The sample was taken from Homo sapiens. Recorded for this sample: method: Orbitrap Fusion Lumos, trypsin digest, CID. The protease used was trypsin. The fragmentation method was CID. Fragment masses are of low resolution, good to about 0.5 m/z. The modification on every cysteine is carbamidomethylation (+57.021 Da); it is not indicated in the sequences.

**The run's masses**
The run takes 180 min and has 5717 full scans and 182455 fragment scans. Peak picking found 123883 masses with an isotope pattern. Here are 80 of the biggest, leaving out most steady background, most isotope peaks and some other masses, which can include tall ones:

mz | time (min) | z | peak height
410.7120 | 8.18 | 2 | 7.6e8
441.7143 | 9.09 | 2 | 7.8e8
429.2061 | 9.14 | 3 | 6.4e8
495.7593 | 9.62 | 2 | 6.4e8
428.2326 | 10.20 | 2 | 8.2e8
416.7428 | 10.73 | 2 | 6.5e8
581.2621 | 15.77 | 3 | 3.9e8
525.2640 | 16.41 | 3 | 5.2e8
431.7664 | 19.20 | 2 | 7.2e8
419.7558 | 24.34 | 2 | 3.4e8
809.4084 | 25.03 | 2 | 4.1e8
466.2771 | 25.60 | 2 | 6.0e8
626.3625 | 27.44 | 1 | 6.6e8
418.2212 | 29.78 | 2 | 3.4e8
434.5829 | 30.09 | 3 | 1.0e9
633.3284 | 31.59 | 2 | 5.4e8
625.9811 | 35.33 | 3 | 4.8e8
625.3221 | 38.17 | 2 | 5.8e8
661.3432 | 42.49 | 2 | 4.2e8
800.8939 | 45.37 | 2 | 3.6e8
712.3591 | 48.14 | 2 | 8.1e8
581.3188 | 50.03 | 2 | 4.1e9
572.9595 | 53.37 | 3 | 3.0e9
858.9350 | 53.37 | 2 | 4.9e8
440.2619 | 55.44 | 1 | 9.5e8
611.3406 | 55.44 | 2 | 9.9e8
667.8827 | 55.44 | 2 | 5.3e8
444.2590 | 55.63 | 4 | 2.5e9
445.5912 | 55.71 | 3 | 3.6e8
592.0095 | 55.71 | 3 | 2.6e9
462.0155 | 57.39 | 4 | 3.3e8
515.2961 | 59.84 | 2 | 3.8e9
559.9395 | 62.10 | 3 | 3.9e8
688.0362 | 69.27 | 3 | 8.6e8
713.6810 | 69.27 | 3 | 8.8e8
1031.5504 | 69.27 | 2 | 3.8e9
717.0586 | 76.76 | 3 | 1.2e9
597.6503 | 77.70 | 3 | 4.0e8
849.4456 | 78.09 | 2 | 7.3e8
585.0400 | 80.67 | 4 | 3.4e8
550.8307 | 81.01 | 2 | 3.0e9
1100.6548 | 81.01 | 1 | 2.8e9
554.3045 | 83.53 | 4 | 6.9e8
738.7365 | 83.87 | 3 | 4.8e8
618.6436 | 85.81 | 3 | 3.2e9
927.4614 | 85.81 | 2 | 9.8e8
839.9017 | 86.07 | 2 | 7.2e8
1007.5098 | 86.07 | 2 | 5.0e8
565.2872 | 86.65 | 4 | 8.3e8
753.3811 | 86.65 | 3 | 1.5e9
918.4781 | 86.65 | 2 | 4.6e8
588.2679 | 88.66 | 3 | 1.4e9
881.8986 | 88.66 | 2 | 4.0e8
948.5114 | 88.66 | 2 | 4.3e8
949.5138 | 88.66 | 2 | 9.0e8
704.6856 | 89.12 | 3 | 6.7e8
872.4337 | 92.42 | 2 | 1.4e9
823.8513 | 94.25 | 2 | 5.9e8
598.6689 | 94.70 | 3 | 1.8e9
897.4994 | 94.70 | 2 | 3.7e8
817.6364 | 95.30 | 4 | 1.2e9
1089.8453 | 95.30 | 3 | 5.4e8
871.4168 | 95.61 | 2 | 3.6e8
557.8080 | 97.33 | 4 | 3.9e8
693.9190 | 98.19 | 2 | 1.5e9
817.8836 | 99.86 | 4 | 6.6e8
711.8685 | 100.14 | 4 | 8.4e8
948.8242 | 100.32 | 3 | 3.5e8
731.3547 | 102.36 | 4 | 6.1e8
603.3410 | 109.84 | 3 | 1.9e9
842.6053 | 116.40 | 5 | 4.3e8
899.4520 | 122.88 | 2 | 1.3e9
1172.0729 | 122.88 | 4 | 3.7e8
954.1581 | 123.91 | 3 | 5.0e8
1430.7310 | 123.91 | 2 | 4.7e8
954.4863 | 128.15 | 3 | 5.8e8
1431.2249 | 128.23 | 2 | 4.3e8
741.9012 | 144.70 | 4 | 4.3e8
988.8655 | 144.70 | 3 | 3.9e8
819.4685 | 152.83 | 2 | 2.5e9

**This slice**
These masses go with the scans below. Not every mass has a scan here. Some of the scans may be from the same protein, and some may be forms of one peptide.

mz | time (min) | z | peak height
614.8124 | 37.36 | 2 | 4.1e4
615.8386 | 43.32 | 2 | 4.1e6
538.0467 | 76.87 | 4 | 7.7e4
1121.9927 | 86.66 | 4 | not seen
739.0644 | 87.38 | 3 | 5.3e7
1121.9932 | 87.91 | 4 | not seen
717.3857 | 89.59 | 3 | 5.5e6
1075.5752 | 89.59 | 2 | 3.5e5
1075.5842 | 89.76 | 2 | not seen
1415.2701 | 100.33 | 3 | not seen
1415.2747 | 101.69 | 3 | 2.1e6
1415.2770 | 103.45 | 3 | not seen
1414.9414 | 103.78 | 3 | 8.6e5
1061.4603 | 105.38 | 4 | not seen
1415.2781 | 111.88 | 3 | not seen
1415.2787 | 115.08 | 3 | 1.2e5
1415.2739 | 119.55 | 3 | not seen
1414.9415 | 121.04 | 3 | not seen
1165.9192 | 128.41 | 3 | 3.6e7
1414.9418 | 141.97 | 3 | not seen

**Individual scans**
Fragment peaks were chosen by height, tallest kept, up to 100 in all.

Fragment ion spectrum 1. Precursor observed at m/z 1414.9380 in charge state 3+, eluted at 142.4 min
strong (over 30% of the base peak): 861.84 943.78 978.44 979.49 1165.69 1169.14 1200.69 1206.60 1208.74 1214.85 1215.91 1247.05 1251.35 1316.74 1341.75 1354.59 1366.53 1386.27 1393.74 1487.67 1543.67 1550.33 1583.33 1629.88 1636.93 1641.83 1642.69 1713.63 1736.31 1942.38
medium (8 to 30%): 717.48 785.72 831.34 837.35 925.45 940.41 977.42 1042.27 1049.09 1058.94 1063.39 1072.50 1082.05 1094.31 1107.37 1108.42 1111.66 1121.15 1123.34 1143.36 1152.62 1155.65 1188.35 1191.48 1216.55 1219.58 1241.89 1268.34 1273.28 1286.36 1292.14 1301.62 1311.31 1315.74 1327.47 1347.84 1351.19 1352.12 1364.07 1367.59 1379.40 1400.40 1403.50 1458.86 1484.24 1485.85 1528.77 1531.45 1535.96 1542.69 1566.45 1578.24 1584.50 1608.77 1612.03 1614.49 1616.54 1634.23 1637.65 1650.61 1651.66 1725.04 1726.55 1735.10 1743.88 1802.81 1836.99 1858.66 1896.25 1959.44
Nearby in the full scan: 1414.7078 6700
Peptide candidates: {"KCDPTEVELDNQIVTATQSN(+0.98)ICDEDSATETCYTYDR": "30%", "KCDPTEVELDNQIVTATQ(+0.98)SNICDEDSATETCYTYDR": "15%", "KCDPTEVELDNQIVTATQSNICDEDSATETCYTYDR selected as M+1": "10%", "KCDPTEVELDNQ(+0.98)IVTATQSNICDEDSATETCYTYDR": "10%"}
From: Immunoglobulin J chain (JCHAIN, P01591), if the peptide is right
Peak identities for the leading candidate: 717.48 [y5], 978.44 [y7], 1107.37 [y8], 1208.74 [y9], 1366.53 [y11], 1251.35 [y21^2], 1351.19 [y23^2], 1528.77 [y26^2], 1072.50 [b9], 1542.69 [b13], 1641.83 [b14], 1123.34 [b20^2], 1191.48 [y9-NH3], 1301.62 [b11 or y22^2], 1108.42 [y8+i], 1367.59 [y11+i]

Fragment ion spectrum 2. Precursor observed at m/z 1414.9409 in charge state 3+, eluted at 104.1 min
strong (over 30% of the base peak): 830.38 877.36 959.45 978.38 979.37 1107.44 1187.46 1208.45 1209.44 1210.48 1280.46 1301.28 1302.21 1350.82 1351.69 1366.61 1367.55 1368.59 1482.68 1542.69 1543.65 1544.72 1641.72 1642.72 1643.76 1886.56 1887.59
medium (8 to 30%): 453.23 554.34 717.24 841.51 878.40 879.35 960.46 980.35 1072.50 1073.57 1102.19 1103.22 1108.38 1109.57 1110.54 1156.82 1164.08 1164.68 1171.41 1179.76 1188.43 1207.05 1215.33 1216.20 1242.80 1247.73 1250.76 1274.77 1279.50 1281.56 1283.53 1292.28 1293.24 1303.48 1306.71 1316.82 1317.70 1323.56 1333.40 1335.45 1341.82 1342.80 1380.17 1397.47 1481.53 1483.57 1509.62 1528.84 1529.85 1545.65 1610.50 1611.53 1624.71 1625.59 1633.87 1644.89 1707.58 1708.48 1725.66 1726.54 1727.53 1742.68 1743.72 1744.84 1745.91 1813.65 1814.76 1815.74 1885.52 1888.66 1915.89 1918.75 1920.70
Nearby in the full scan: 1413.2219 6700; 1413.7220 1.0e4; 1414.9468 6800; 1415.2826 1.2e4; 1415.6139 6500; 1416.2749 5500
Peptide candidates: {"KCDPTEVELDN(+0.98)QIVTATQSNICDEDSATETCYTYDR": "45%", "KCDPTEVELDNQ(+0.98)IVTATQSNICDEDSATETCYTYDR": "15%", "KCDPTEVELDNQIVTATQSN(+0.98)ICDEDSATETCYTYDR": "10%", "KCDPTEVELDNQIVTATQ(+0.98)SNICDEDSATETCYTYDR": "10%"}
Localization is not certain.
From: Immunoglobulin J chain (JCHAIN, P01591)
Peak identities for the leading candidate: 453.23 [y3], 717.24 [y5], 877.36 [y6], 978.38 [y7], 1107.44 [y8], 1208.45 [y9], 1279.50 [y10], 1366.61 [y11], 1481.53 [y12], 1610.50 [y13], 1725.66 [y14], 1885.52 [y15], 1164.68 [y19^2], 1301.28 [y22^2], 1350.82 [y23^2], 1528.84 [y26^2], 830.38 [b7], 959.45 [b8], 1072.50 [b9], 1187.46 [b10], 1743.72 [b15], 1814.76 [b16], 1915.89 [b17], 1179.76 [b21^2], 1482.68 [b26^2], 554.34 [y4 or y8^2], 1250.76 [y21^2 or b22-H2O^2], 1642.72 [b14 or y28^2], 1707.58 [y14-H2O or y29^2], 878.40 [y6+i], 960.46 [b8+i], 979.37 [y7+i], 1073.57 [b9+i], 1108.38 [y8+i], 1188.43 [b10+i], 1209.44 [y9+i], 1367.55 [y11+i], 1611.53 [y13+i], 1726.54 [y14+i], 1744.84 [b15+i], 1815.74 [b16+i]

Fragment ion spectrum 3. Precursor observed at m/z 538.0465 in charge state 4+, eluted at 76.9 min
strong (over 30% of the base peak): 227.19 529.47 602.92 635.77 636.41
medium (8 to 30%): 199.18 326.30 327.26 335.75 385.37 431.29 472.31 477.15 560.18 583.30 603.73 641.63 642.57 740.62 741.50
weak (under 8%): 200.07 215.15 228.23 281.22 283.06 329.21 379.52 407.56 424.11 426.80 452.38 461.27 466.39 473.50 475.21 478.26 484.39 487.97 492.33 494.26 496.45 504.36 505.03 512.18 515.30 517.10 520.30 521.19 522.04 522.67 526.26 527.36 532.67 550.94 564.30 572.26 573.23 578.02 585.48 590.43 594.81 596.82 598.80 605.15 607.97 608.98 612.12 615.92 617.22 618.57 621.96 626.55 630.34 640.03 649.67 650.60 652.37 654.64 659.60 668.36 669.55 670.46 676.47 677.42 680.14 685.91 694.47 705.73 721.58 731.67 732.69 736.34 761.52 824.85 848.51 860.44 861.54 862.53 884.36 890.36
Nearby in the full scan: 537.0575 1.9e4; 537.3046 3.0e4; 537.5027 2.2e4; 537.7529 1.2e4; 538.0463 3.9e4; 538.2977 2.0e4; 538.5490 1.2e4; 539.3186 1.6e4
Peptide candidates: {"IIVPLNN(+0.98)RENISDPTSPLR": "35%", "IIVPLNNREN(+0.98)ISDPTSPLR": "30%", "IIVPLN(+0.98)NRENISDPTSPLR": "20%"}
Localization is not certain.
From: Immunoglobulin J chain (JCHAIN, P01591)
Peak identities for the leading candidate: 385.37 [y3], 472.31 [y4], 670.46 [y6], 335.75 [y6^2], 227.19 [b2], 326.30 [b3], 583.30 [b10^2], 740.62 [b13^2], 199.18 [a2]

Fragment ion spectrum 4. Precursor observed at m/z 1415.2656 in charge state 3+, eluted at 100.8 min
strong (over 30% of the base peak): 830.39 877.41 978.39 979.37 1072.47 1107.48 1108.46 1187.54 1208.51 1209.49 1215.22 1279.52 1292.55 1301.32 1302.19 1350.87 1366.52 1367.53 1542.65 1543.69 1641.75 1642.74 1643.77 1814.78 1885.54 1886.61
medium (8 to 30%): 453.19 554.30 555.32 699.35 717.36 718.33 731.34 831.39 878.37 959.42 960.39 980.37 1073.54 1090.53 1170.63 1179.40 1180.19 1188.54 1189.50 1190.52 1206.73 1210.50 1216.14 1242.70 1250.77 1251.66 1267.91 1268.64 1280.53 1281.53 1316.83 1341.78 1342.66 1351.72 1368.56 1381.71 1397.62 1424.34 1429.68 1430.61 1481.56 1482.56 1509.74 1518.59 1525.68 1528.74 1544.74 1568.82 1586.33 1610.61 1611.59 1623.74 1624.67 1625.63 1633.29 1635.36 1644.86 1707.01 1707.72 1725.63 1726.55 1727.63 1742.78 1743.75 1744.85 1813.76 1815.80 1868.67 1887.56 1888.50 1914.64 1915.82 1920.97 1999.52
Peptide candidates: {"KCDPTEVELDNQIVTATQSN(+0.98)ICDEDSATETCYTYDR selected as M+1": "45%", "KCDPTEVELDNQ(+0.98)IVTATQSNICDEDSATETCYTYDR selected as M+1": "25%", "KCDPTEVELDN(+0.98)QIVTATQ(+0.98)SNICDEDSATETCYTYDR": "5%", "KCDPTEVELDN(+0.98)QIVTATQSN(+0.98)ICDEDSATETCYTYDR": "5%"}
From: Immunoglobulin J chain (JCHAIN, P01591), if the peptide is right
Peak identities for the leading candidate: 453.19 [y3], 554.30 [y4], 717.36 [y5], 877.41 [y6], 978.39 [y7], 1107.48 [y8], 1208.51 [y9], 1279.52 [y10], 1366.52 [y11], 1481.56 [y12], 1610.61 [y13], 1725.63 [y14], 1885.54 [y15], 1215.22 [y20^2], 1301.32 [y22^2], 1350.87 [y23^2], 1528.74 [y26^2], 1586.33 [y27^2], 731.34 [b6], 830.39 [b7], 959.42 [b8], 1072.47 [b9], 1187.54 [b10], 1429.68 [b12], 1542.65 [b13], 1641.75 [b14], 1742.78 [b15], 1813.76 [b16], 1179.40 [b21^2], 1381.71 [b24^2], 1568.82 [b28^2], 1633.29 [b29^2], 1868.67 [y15-NH3], 1525.68 [b13-NH3], 1623.74 [b14-H2O], 1250.77 [b22-H2O^2 or y21^2], 555.32 [y4+i], 718.33 [y5+i], 831.39 [b7+i], 878.37 [y6+i], 979.37 [y7+i], 1073.54 [b9+i], 1108.46 [y8+i], 1188.54 [b10+i], 1209.49 [y9+i], 1280.53 [y10+i], 1367.53 [y11+i], 1430.61 [b12+i], 1543.69 [b13+i], 1611.59 [y13+i], 1726.55 [y14+i], 1743.75 [b15+i]

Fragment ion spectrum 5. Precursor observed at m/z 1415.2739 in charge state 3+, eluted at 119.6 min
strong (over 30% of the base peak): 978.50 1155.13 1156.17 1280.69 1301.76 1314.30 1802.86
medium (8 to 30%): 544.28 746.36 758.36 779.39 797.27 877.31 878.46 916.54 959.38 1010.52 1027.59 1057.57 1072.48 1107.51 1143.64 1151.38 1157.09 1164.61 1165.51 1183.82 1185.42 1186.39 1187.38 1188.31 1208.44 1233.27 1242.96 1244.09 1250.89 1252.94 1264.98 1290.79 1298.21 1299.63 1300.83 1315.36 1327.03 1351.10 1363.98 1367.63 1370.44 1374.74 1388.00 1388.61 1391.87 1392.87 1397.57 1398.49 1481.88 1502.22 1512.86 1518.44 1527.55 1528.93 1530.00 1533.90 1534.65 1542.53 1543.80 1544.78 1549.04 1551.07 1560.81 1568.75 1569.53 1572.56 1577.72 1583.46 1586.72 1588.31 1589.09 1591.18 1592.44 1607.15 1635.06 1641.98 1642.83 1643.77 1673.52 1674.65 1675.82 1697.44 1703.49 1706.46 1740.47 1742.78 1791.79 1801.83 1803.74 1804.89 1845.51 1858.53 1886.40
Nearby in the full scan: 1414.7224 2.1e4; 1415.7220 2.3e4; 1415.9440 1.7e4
Peptide candidates: {"KCDPTEVELDNQIVTATQSN(+0.98)ICDEDSATETCYTYDR selected as M+1": "55%", "KCDPTEVELDN(+0.98)QIVTATQSN(+0.98)ICDEDSATETCYTYDR": "10%", "KCDPTEVELDN(+0.98)QIVTATQSNICDEDSATETCYTYDR selected as M+1": "10%"}
Deamidation and a 13C precursor both add about 1 Da.
From: Immunoglobulin J chain (JCHAIN, P01591), if the peptide is right
Peak identities for the leading candidate: 877.31 [y6], 978.50 [y7], 1107.51 [y8], 1208.44 [y9], 1481.88 [y12], 1351.10 [y23^2], 1528.93 [y26^2], 1642.83 [y28^2], 1641.98 [b14], 1518.44 [b27^2], 1568.75 [b28^2], 1845.51 [b32^2], 1301.76 [b11 or y22^2]

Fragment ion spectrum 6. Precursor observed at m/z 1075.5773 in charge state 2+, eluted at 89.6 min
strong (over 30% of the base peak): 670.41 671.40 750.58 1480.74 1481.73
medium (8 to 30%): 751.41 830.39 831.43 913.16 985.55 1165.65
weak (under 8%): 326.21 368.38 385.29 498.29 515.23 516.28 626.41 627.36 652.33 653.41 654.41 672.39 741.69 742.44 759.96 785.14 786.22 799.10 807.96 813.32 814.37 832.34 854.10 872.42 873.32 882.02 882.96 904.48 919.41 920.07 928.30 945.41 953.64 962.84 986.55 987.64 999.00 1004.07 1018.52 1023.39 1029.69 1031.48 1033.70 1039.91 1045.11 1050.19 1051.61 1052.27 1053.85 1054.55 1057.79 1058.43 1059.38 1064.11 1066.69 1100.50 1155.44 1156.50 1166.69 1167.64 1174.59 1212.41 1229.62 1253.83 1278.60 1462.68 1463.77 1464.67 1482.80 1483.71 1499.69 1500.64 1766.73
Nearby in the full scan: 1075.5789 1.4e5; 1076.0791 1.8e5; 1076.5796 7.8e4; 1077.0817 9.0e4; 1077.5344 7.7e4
Peptide candidates: {"IIVPLN(+0.98)NREN(+0.98)ISDPTSPLR": "95%"}
From: Immunoglobulin J chain (JCHAIN, P01591)
Peak identities: 385.29 [y3], 670.41 [y6], 985.55 [y9], 1100.50 [y10], 1499.69 [y13], 750.58 [y13^2], 807.96 [y14^2], 913.16 [y16^2], 1165.65 [b10], 1480.74 [b13], 652.33 [y6-H2O], 1462.68 [b13-H2O], 1463.77 [b13-NH3], 1066.69 [prec-H2O^2], 671.40 [y6+i], 986.55 [y9+i], 1166.69 [b10+i], 1464.67 [b13-NH3+i], 1481.73 [b13+i]

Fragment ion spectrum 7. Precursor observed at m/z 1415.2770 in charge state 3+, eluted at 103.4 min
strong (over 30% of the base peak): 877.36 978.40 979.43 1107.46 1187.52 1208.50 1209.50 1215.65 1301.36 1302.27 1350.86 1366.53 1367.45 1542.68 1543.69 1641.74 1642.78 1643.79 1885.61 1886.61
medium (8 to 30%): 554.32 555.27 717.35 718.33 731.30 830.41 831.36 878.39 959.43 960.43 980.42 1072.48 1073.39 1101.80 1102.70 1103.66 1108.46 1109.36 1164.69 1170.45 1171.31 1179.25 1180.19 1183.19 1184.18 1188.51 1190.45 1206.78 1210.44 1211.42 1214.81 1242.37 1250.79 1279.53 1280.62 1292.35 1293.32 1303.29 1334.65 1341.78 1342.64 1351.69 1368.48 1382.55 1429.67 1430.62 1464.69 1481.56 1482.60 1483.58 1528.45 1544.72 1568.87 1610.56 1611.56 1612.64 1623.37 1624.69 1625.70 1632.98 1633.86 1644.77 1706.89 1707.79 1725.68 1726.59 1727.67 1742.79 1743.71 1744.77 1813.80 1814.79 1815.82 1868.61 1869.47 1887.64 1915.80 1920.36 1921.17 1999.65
Peptide candidates: {"KCDPTEVELDN(+0.98)QIVTATQSNICDEDSATETCYTYDR selected as M+1": "75%", "KCDPTEVELDNQ(+0.98)IVTATQSNICDEDSATETCYTYDR selected as M+1": "10%"}
From: Immunoglobulin J chain (JCHAIN, P01591)
Peak identities for the leading candidate: 554.32 [y4], 717.35 [y5], 877.36 [y6], 978.40 [y7], 1107.46 [y8], 1208.50 [y9], 1279.53 [y10], 1366.53 [y11], 1481.56 [y12], 1610.56 [y13], 1725.68 [y14], 1885.61 [y15], 1164.69 [y19^2], 1301.36 [y22^2], 1350.86 [y23^2], 1920.36 [y33^2], 731.30 [b6], 830.41 [b7], 959.43 [b8], 1072.48 [b9], 1187.52 [b10], 1430.62 [b12], 1543.69 [b13], 1915.80 [b17], 1568.87 [b28^2], 1190.45 [y9-H2O], 1868.61 [y15-NH3], 1250.79 [y21^2 or b22-H2O^2], 1642.78 [b14 or y28^2], 555.27 [y4+i], 718.33 [y5+i], 831.36 [b7+i], 878.39 [y6+i], 979.43 [y7+i], 1073.39 [b9+i], 1108.46 [y8+i], 1188.51 [b10+i], 1209.50 [y9+i], 1280.62 [y10+i], 1367.45 [y11+i], 1544.72 [b13+i], 1611.56 [y13+i], 1726.59 [y14+i], 1869.47 [y15-NH3+i], 1886.61 [y15+i]

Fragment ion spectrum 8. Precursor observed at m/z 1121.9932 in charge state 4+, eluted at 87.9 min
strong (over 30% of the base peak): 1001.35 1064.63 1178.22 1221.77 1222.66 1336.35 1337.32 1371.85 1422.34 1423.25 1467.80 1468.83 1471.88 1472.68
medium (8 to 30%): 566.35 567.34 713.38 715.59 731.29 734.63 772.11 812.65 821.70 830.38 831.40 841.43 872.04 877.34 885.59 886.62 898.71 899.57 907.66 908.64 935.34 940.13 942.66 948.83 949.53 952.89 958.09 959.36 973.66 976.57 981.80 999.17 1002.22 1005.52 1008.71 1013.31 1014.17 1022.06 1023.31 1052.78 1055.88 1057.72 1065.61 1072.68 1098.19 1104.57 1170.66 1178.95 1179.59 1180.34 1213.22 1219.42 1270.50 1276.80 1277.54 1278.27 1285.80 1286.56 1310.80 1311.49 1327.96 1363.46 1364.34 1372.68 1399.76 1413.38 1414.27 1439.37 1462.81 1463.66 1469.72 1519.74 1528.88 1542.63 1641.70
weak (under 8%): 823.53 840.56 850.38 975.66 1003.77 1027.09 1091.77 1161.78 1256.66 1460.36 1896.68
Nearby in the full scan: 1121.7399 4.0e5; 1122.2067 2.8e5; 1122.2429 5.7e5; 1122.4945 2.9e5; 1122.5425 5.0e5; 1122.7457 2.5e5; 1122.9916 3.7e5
Peptide candidates: {"KCDPTEVELDNQIVTATQSN(+0.98)ICDEDSATETCYTYDRNK": "30%", "KCDPTEVELDNQIVTATQSNICDEDSATETCYTYDRNK selected as M+1": "30%", "KCDPTEVELDNQIVTATQSNICDEDSATETCYTYDRN(+0.98)K": "20%"}
From: Immunoglobulin J chain (JCHAIN, P01591), if the peptide is right
Peak identities for the leading candidate: 1064.63 [y17^2], 1178.22 [y19^2], 1221.77 [y20^2], 1336.35 [y22^2], 1371.85 [y23^2], 1422.34 [y24^2], 1471.88 [y25^2], 1528.88 [y26^2], 1219.42 [y31^3], 1399.76 [y36^3], 731.29 [b6], 830.38 [b7], 1072.68 [b9], 715.59 [b12^2], 1542.63 [b13], 772.11 [b13^2], 1641.70 [b14], 821.70 [b14^2], 872.04 [b15^2], 907.66 [b16^2], 958.09 [b17^2], 1022.06 [b18^2], 1179.59 [b21^2], 1439.37 [b25^2], 713.38 [b6-H2O], 959.36 [y7 or b8], 831.40 [b7+i]

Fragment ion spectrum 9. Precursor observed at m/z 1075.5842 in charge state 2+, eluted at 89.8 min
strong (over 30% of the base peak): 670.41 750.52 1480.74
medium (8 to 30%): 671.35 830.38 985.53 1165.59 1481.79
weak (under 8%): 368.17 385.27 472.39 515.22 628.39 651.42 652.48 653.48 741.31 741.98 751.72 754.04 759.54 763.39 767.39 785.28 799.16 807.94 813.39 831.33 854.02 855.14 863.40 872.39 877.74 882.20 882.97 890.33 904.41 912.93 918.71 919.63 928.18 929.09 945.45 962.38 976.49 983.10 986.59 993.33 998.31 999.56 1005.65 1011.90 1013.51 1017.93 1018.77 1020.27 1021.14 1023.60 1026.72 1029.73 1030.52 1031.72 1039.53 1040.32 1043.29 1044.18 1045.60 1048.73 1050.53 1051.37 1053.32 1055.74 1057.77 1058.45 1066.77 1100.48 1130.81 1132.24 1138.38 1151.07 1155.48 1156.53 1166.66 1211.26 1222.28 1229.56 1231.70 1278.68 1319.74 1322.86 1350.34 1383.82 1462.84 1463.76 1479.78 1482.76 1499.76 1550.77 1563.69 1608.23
The same precursor as scan 6 and at about the same time. The peaks in common include scan 6's b10, b13, y6, y9, y13, y13^2, y14^2 and y16^2.
Peptide candidates: {"IIVPLN(+0.98)NREN(+0.98)ISDPTSPLR": "98%"}
From: Immunoglobulin J chain (JCHAIN, P01591)
Peak identities: 670.41 [y6], 985.53 [y9], 1499.76 [y13], 750.52 [y13^2], 807.94 [y14^2], 912.93 [y16^2], 1050.53 [b9], 1165.59 [b10], 1480.74 [b13], 652.48 [y6-H2O], 1462.84 [b13-H2O], 1463.76 [b13-NH3], 1066.77 [prec-H2O^2], 671.35 [y6+i], 986.59 [y9+i], 1051.37 [b9+i], 1166.66 [b10+i], 1481.79 [b13+i]

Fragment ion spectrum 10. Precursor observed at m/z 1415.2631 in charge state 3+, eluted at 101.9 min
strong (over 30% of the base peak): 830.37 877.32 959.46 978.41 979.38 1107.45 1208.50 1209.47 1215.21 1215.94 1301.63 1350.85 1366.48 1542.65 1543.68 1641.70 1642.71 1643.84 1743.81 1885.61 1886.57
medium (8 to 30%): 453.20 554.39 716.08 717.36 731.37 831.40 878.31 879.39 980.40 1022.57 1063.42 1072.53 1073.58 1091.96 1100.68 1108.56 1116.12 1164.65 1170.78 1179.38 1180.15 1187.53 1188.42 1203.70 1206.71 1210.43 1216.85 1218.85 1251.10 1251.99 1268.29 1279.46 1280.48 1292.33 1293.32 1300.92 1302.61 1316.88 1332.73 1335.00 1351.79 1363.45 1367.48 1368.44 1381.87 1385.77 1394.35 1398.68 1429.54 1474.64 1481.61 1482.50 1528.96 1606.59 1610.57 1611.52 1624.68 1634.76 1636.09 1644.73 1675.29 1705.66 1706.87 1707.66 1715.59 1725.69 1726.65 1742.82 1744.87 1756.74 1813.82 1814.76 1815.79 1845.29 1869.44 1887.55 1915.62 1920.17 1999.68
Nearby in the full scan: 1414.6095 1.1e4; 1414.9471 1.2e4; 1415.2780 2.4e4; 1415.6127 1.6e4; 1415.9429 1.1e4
Peptide candidates: {"KCDPTEVELDNQIVTATQSN(+0.98)ICDEDSATETCYTYDR selected as M+1": "25%", "KCDPTEVELDNQ(+0.98)IVTATQSNICDEDSATETCYTYDR selected as M+1": "25%", "KCDPTEVELDN(+0.98)QIVTATQSN(+0.98)ICDEDSATETCYTYDR": "20%", "KCDPTEVELDN(+0.98)QIVTATQ(+0.98)SNICDEDSATETCYTYDR": "10%"}
From: Immunoglobulin J chain (JCHAIN, P01591), if the peptide is right
Peak identities for the leading candidate: 453.20 [y3], 717.36 [y5], 877.32 [y6], 978.41 [y7], 1107.45 [y8], 1208.50 [y9], 1279.46 [y10], 1366.48 [y11], 1481.61 [y12], 1610.57 [y13], 1725.69 [y14], 1885.61 [y15], 1215.21 [y20^2], 1350.85 [y23^2], 1528.96 [y26^2], 1642.71 [y28^2], 1756.74 [y30^2], 731.37 [b6], 830.37 [b7], 959.46 [b8], 1072.53 [b9], 1187.53 [b10], 1429.54 [b12], 1542.65 [b13], 1641.70 [b14], 1742.82 [b15], 1813.82 [b16], 1381.87 [b24^2], 1845.29 [b32^2], 554.39 [y4 or y8^2], 1301.63 [y22^2 or b11], 1707.66 [y14-H2O or y29^2], 831.40 [b7+i], 878.31 [y6+i], 979.38 [y7+i], 1073.58 [b9+i], 1108.56 [y8+i], 1188.42 [b10+i], 1209.47 [y9+i], 1280.48 [y10+i], 1367.48 [y11+i], 1482.50 [y12+i], 1543.68 [b13+i], 1611.52 [y13+i], 1726.65 [y14+i], 1814.76 [b16+i], 1886.57 [y15+i]

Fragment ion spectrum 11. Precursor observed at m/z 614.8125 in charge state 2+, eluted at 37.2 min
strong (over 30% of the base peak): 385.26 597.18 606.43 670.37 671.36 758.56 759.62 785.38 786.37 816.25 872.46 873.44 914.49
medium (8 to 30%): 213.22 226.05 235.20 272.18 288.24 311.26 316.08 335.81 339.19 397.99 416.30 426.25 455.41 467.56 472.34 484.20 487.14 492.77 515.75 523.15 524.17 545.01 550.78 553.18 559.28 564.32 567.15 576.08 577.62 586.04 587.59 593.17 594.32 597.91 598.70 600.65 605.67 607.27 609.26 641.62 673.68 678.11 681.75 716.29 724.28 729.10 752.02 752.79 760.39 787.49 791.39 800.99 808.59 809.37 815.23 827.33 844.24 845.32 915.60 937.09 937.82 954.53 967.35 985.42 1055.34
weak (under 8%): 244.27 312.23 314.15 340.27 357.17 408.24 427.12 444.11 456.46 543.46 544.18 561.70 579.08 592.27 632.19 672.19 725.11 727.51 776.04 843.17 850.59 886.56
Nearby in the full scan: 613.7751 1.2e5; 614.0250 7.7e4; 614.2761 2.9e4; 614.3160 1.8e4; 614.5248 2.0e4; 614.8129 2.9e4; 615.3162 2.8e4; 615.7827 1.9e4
Against scan 6, this peptide measures about 921.53 Da lighter. The peaks in common include that scan's y3, y6 and y9. Moved by the same mass: that scan's b10 to 244.27 (b2 here), b13 to 559.28 (b5 here).
Peptide candidates: {"ENISDPTSPLR": "99%"}
From: Immunoglobulin J chain (JCHAIN, P01591)
Peak identities: 288.24 [y2], 385.26 [y3], 472.34 [y4], 670.37 [y6], 335.81 [y6^2], 785.38 [y7], 872.46 [y8], 985.42 [y9], 244.27 [b2], 357.17 [b3], 444.11 [b4], 559.28 [b5], 226.05 [b2-H2O], 339.19 [b3-H2O], 426.25 [b4-H2O], 827.33 [b8-NH3], 416.30 [a4]

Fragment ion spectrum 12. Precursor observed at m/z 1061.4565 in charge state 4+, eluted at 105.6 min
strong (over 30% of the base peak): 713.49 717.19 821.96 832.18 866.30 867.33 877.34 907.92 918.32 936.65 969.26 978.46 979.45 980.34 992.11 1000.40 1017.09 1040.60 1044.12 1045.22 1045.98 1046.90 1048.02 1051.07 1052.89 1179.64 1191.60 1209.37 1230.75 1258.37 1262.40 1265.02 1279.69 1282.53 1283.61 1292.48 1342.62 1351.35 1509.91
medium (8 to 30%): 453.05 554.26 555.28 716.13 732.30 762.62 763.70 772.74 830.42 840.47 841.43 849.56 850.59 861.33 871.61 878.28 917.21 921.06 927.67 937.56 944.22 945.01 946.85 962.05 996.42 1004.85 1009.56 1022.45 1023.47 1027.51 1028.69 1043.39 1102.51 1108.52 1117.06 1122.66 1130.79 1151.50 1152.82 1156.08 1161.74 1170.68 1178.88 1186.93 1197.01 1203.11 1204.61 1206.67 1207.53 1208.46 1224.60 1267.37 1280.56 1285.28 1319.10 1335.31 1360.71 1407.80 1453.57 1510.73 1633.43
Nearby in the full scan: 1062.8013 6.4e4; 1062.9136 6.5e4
Peptide candidates: {"KCDPTEVELDN(+0.98)QIVTATQSNICDEDSATETCYTYDR": "40%", "KCDPTEVELDNQ(+0.98)IVTATQSNICDEDSATETCYTYDR": "25%"}
Localization is not certain.
From: Immunoglobulin J chain (JCHAIN, P01591), if the peptide is right
Peak identities for the leading candidate: 453.05 [y3], 554.26 [y4], 717.19 [y5], 877.34 [y6], 978.46 [y7], 1208.46 [y9], 1279.69 [y10], 830.42 [b7], 716.13 [b12^2], 821.96 [b14^2], 907.92 [b16^2], 1022.45 [b18^2], 1179.64 [b21^2], 1633.43 [b29^2], 878.28 [y6+i], 979.45 [y7+i], 1280.56 [y10+i]

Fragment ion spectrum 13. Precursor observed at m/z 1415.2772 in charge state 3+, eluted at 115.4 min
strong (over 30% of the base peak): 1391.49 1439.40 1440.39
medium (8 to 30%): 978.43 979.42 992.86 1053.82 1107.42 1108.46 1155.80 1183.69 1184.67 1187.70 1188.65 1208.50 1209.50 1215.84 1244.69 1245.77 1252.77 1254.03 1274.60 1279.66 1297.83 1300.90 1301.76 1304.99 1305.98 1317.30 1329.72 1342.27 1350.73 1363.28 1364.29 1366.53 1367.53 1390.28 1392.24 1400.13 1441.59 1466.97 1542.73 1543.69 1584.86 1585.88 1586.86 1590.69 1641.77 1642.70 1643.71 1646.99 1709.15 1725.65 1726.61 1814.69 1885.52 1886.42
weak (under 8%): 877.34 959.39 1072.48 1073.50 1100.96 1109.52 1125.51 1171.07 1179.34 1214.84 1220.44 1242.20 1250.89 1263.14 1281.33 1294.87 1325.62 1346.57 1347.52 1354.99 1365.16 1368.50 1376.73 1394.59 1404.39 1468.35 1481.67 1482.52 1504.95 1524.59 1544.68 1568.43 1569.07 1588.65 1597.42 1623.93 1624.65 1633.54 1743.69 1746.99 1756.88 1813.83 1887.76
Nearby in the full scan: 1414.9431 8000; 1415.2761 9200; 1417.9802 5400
Peptide candidates: {"KCDPTEVELDNQIVTATQ(+0.98)SNICDEDSATETCYTYDR selected as M+1": "45%", "KCDPTEVELDNQ(+0.98)IVTATQSNICDEDSATETCYTYDR selected as M+1": "40%"}
From: Immunoglobulin J chain (JCHAIN, P01591)
Peak identities for the leading candidate: 877.34 [y6], 978.43 [y7], 1107.42 [y8], 1208.50 [y9], 1279.66 [y10], 1366.53 [y11], 1481.67 [y12], 1725.65 [y14], 1301.76 [y22^2], 1756.88 [y30^2], 959.39 [b8], 1072.48 [b9], 1542.73 [b13], 1641.77 [b14], 1813.83 [b16], 1317.30 [b23^2], 1439.40 [b25^2], 979.42 [y7+i], 1108.46 [y8+i], 1209.50 [y9+i], 1367.53 [y11+i], 1543.69 [b13+i], 1726.61 [y14+i], 1814.69 [b16+i]

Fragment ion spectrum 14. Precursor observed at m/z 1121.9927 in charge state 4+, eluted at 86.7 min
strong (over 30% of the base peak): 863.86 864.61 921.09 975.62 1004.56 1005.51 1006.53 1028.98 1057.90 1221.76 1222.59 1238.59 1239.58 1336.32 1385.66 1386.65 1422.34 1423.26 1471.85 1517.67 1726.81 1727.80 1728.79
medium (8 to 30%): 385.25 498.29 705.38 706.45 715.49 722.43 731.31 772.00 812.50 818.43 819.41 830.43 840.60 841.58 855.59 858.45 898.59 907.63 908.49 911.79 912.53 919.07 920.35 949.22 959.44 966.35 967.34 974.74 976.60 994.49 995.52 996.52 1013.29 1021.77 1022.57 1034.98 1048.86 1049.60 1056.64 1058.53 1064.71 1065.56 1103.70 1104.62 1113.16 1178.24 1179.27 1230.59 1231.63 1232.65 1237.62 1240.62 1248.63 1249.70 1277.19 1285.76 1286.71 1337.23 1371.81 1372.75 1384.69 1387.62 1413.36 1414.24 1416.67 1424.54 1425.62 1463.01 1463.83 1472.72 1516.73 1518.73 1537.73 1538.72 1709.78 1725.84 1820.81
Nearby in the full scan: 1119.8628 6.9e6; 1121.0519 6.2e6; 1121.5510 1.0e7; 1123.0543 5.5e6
Peptide candidates: {"KCDPTEVELDNQIVTATQSNICDEDSATETCYTYDRNK selected as M+1": "70%", "KCDPTEVELDNQIVTATQSNICDEDSATETCYTYDRN(+0.98)K": "10%"}
From: Immunoglobulin J chain (JCHAIN, P01591), if the peptide is right
Peak identities for the leading candidate: 1178.24 [y19^2], 1221.76 [y20^2], 1285.76 [y21^2], 1336.32 [y22^2], 1371.81 [y23^2], 1422.34 [y24^2], 1471.85 [y25^2], 731.31 [b6], 830.43 [b7], 715.49 [b12^2], 772.00 [b13^2], 907.63 [b16^2], 1517.67 [b27^2], 1725.84 [b15-NH3], 959.44 [y7 or b8]

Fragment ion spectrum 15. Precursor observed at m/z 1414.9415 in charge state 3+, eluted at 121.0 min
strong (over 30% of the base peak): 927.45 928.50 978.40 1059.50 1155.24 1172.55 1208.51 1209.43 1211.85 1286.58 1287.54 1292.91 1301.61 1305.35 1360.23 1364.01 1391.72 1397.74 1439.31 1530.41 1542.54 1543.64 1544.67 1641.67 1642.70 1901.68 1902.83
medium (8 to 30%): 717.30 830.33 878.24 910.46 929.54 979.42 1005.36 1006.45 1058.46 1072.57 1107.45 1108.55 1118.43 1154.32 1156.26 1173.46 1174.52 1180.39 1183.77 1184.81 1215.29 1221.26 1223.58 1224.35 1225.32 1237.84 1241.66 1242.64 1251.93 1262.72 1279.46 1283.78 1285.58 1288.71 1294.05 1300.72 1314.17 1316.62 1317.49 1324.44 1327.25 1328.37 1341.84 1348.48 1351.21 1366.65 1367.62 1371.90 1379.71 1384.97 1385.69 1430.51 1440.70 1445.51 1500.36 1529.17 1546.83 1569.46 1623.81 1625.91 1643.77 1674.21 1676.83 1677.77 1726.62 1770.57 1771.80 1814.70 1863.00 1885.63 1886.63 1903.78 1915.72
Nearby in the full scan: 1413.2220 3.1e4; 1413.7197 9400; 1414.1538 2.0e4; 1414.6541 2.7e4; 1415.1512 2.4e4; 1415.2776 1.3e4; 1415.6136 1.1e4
Peptide candidates: {"KCDPTEVELDNQIVTATQSNICDEDSATETCYTYDR selected as M+1": "45%", "KCDPTEVELDN(+0.98)QIVTATQSNICDEDSATETCYTYDR": "10%", "KCDPTEVELDNQ(+0.98)IVTATQSNICDEDSATETCYTYDR": "10%", "KCDPTEVELDNQIVTATQSN(+0.98)ICDEDSATETCYTYDR": "10%"}
From: Immunoglobulin J chain (JCHAIN, P01591), if the peptide is right
Peak identities for the leading candidate: 717.30 [y5], 978.40 [y7], 1107.45 [y8], 1208.51 [y9], 1279.46 [y10], 1366.65 [y11], 1885.63 [y15], 1215.29 [y20^2], 1642.70 [y28^2], 830.33 [b7], 1072.57 [b9], 1301.61 [b11], 1542.54 [b13], 1641.67 [b14], 1316.62 [b23^2], 1348.48 [y11-H2O], 1623.81 [b14-H2O or b29-H2O^2], 979.42 [y7+i], 1209.43 [y9+i], 1543.64 [b13+i], 1886.63 [y15+i]

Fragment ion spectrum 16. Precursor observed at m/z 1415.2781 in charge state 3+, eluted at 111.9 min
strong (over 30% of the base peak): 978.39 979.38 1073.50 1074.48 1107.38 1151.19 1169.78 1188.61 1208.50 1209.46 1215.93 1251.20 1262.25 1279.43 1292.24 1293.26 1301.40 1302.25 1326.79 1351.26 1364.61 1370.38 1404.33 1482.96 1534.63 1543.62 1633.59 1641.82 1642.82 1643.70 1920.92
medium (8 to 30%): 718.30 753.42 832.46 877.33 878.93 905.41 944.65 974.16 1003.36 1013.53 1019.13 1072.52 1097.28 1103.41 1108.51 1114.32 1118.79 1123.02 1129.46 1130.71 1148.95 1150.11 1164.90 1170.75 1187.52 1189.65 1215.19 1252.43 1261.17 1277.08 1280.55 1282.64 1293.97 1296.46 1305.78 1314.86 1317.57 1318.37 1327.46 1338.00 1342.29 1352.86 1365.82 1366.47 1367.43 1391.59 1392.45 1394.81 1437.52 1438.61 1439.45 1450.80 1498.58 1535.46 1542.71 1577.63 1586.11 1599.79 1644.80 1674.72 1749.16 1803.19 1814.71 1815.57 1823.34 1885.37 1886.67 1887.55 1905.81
Peptide candidates: {"KCDPTEVELDN(+0.98)QIVTATQSNICDEDSATETCYTYDR selected as M+1": "30%", "KCDPTEVELDNQIVTATQ(+0.98)SNICDEDSATETCYTYDR selected as M+1": "25%", "KCDPTEVELDN(+0.98)QIVTATQSN(+0.98)ICDEDSATETCYTYDR": "15%", "KCDPTEVELDN(+0.98)QIVTATQ(+0.98)SNICDEDSATETCYTYDR": "10%"}
From: Immunoglobulin J chain (JCHAIN, P01591), if the peptide is right
Peak identities for the leading candidate: 877.33 [y6], 978.39 [y7], 1107.38 [y8], 1208.50 [y9], 1279.43 [y10], 1366.47 [y11], 1164.90 [y19^2], 1215.19 [y20^2], 1301.40 [y22^2], 1586.11 [y27^2], 1642.82 [y28^2], 1072.52 [b9], 1187.52 [b10], 1543.62 [b13], 1814.71 [b16], 1123.02 [b20^2], 1317.57 [b23^2], 1482.96 [b26^2], 1013.53 [b18-H2O^2], 1674.72 [b30-H2O^2], 1633.59 [b29^2 or y28-H2O^2], 1108.51 [y8+i], 1209.46 [y9+i], 1280.55 [y10+i], 1815.57 [b16+i]

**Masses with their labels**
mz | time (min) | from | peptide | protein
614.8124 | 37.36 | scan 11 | ENISDPTSPLR | JCHAIN
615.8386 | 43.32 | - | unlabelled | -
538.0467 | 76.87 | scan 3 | IIVPLNN(+0.98)RENISDPTSPLR (site uncertain) | JCHAIN
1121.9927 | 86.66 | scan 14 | KCDPTEVELDNQIVTATQSNICDEDSATETCYTYDRNK selected as M+1 (uncertain) | JCHAIN, if the peptide is right
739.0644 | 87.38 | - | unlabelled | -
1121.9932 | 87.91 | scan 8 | KCDPTEVELDNQIVTATQSN(+0.98)ICDEDSATETCYTYDRNK (only a guess) | JCHAIN, if the peptide is right
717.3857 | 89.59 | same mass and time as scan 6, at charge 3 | IIVPLN(+0.98)NREN(+0.98)ISDPTSPLR | JCHAIN
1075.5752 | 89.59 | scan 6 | IIVPLN(+0.98)NREN(+0.98)ISDPTSPLR | JCHAIN
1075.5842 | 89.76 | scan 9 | IIVPLN(+0.98)NREN(+0.98)ISDPTSPLR | JCHAIN
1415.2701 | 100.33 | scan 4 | KCDPTEVELDNQIVTATQSN(+0.98)ICDEDSATETCYTYDR selected as M+1 (only a guess) | JCHAIN, if the peptide is right
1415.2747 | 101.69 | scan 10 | KCDPTEVELDNQIVTATQSN(+0.98)ICDEDSATETCYTYDR selected as M+1 (only a guess) | JCHAIN, if the peptide is right
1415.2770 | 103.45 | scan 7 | KCDPTEVELDN(+0.98)QIVTATQSNICDEDSATETCYTYDR selected as M+1 (uncertain) | JCHAIN
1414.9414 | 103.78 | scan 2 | KCDPTEVELDN(+0.98)QIVTATQSNICDEDSATETCYTYDR (site uncertain) | JCHAIN
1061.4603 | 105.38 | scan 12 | KCDPTEVELDN(+0.98)QIVTATQSNICDEDSATETCYTYDR (only a guess) | JCHAIN, if the peptide is right
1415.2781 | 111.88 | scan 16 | KCDPTEVELDN(+0.98)QIVTATQSNICDEDSATETCYTYDR selected as M+1 (only a guess) | JCHAIN, if the peptide is right
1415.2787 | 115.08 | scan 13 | KCDPTEVELDNQIVTATQ(+0.98)SNICDEDSATETCYTYDR selected as M+1 (uncertain) | JCHAIN
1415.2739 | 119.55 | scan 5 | KCDPTEVELDNQIVTATQSN(+0.98)ICDEDSATETCYTYDR selected as M+1 (uncertain) | JCHAIN, if the peptide is right
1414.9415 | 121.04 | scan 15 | KCDPTEVELDNQIVTATQSNICDEDSATETCYTYDR selected as M+1 (only a guess) | JCHAIN, if the peptide is right
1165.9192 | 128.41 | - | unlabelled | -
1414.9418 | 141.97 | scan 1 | KCDPTEVELDNQIVTATQSN(+0.98)ICDEDSATETCYTYDR (only a guess) | JCHAIN, if the peptide is right

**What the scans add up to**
- Scans 2, 3, 6, 7, 9, 11 and 13: 3 peptides of Immunoglobulin J chain (JCHAIN, P01591). These scans cover residues 62-80 and 93-128 of its 159 residues. Scans 1, 4, 5, 8, 10, 12, 14, 15 and 16 may belong here too.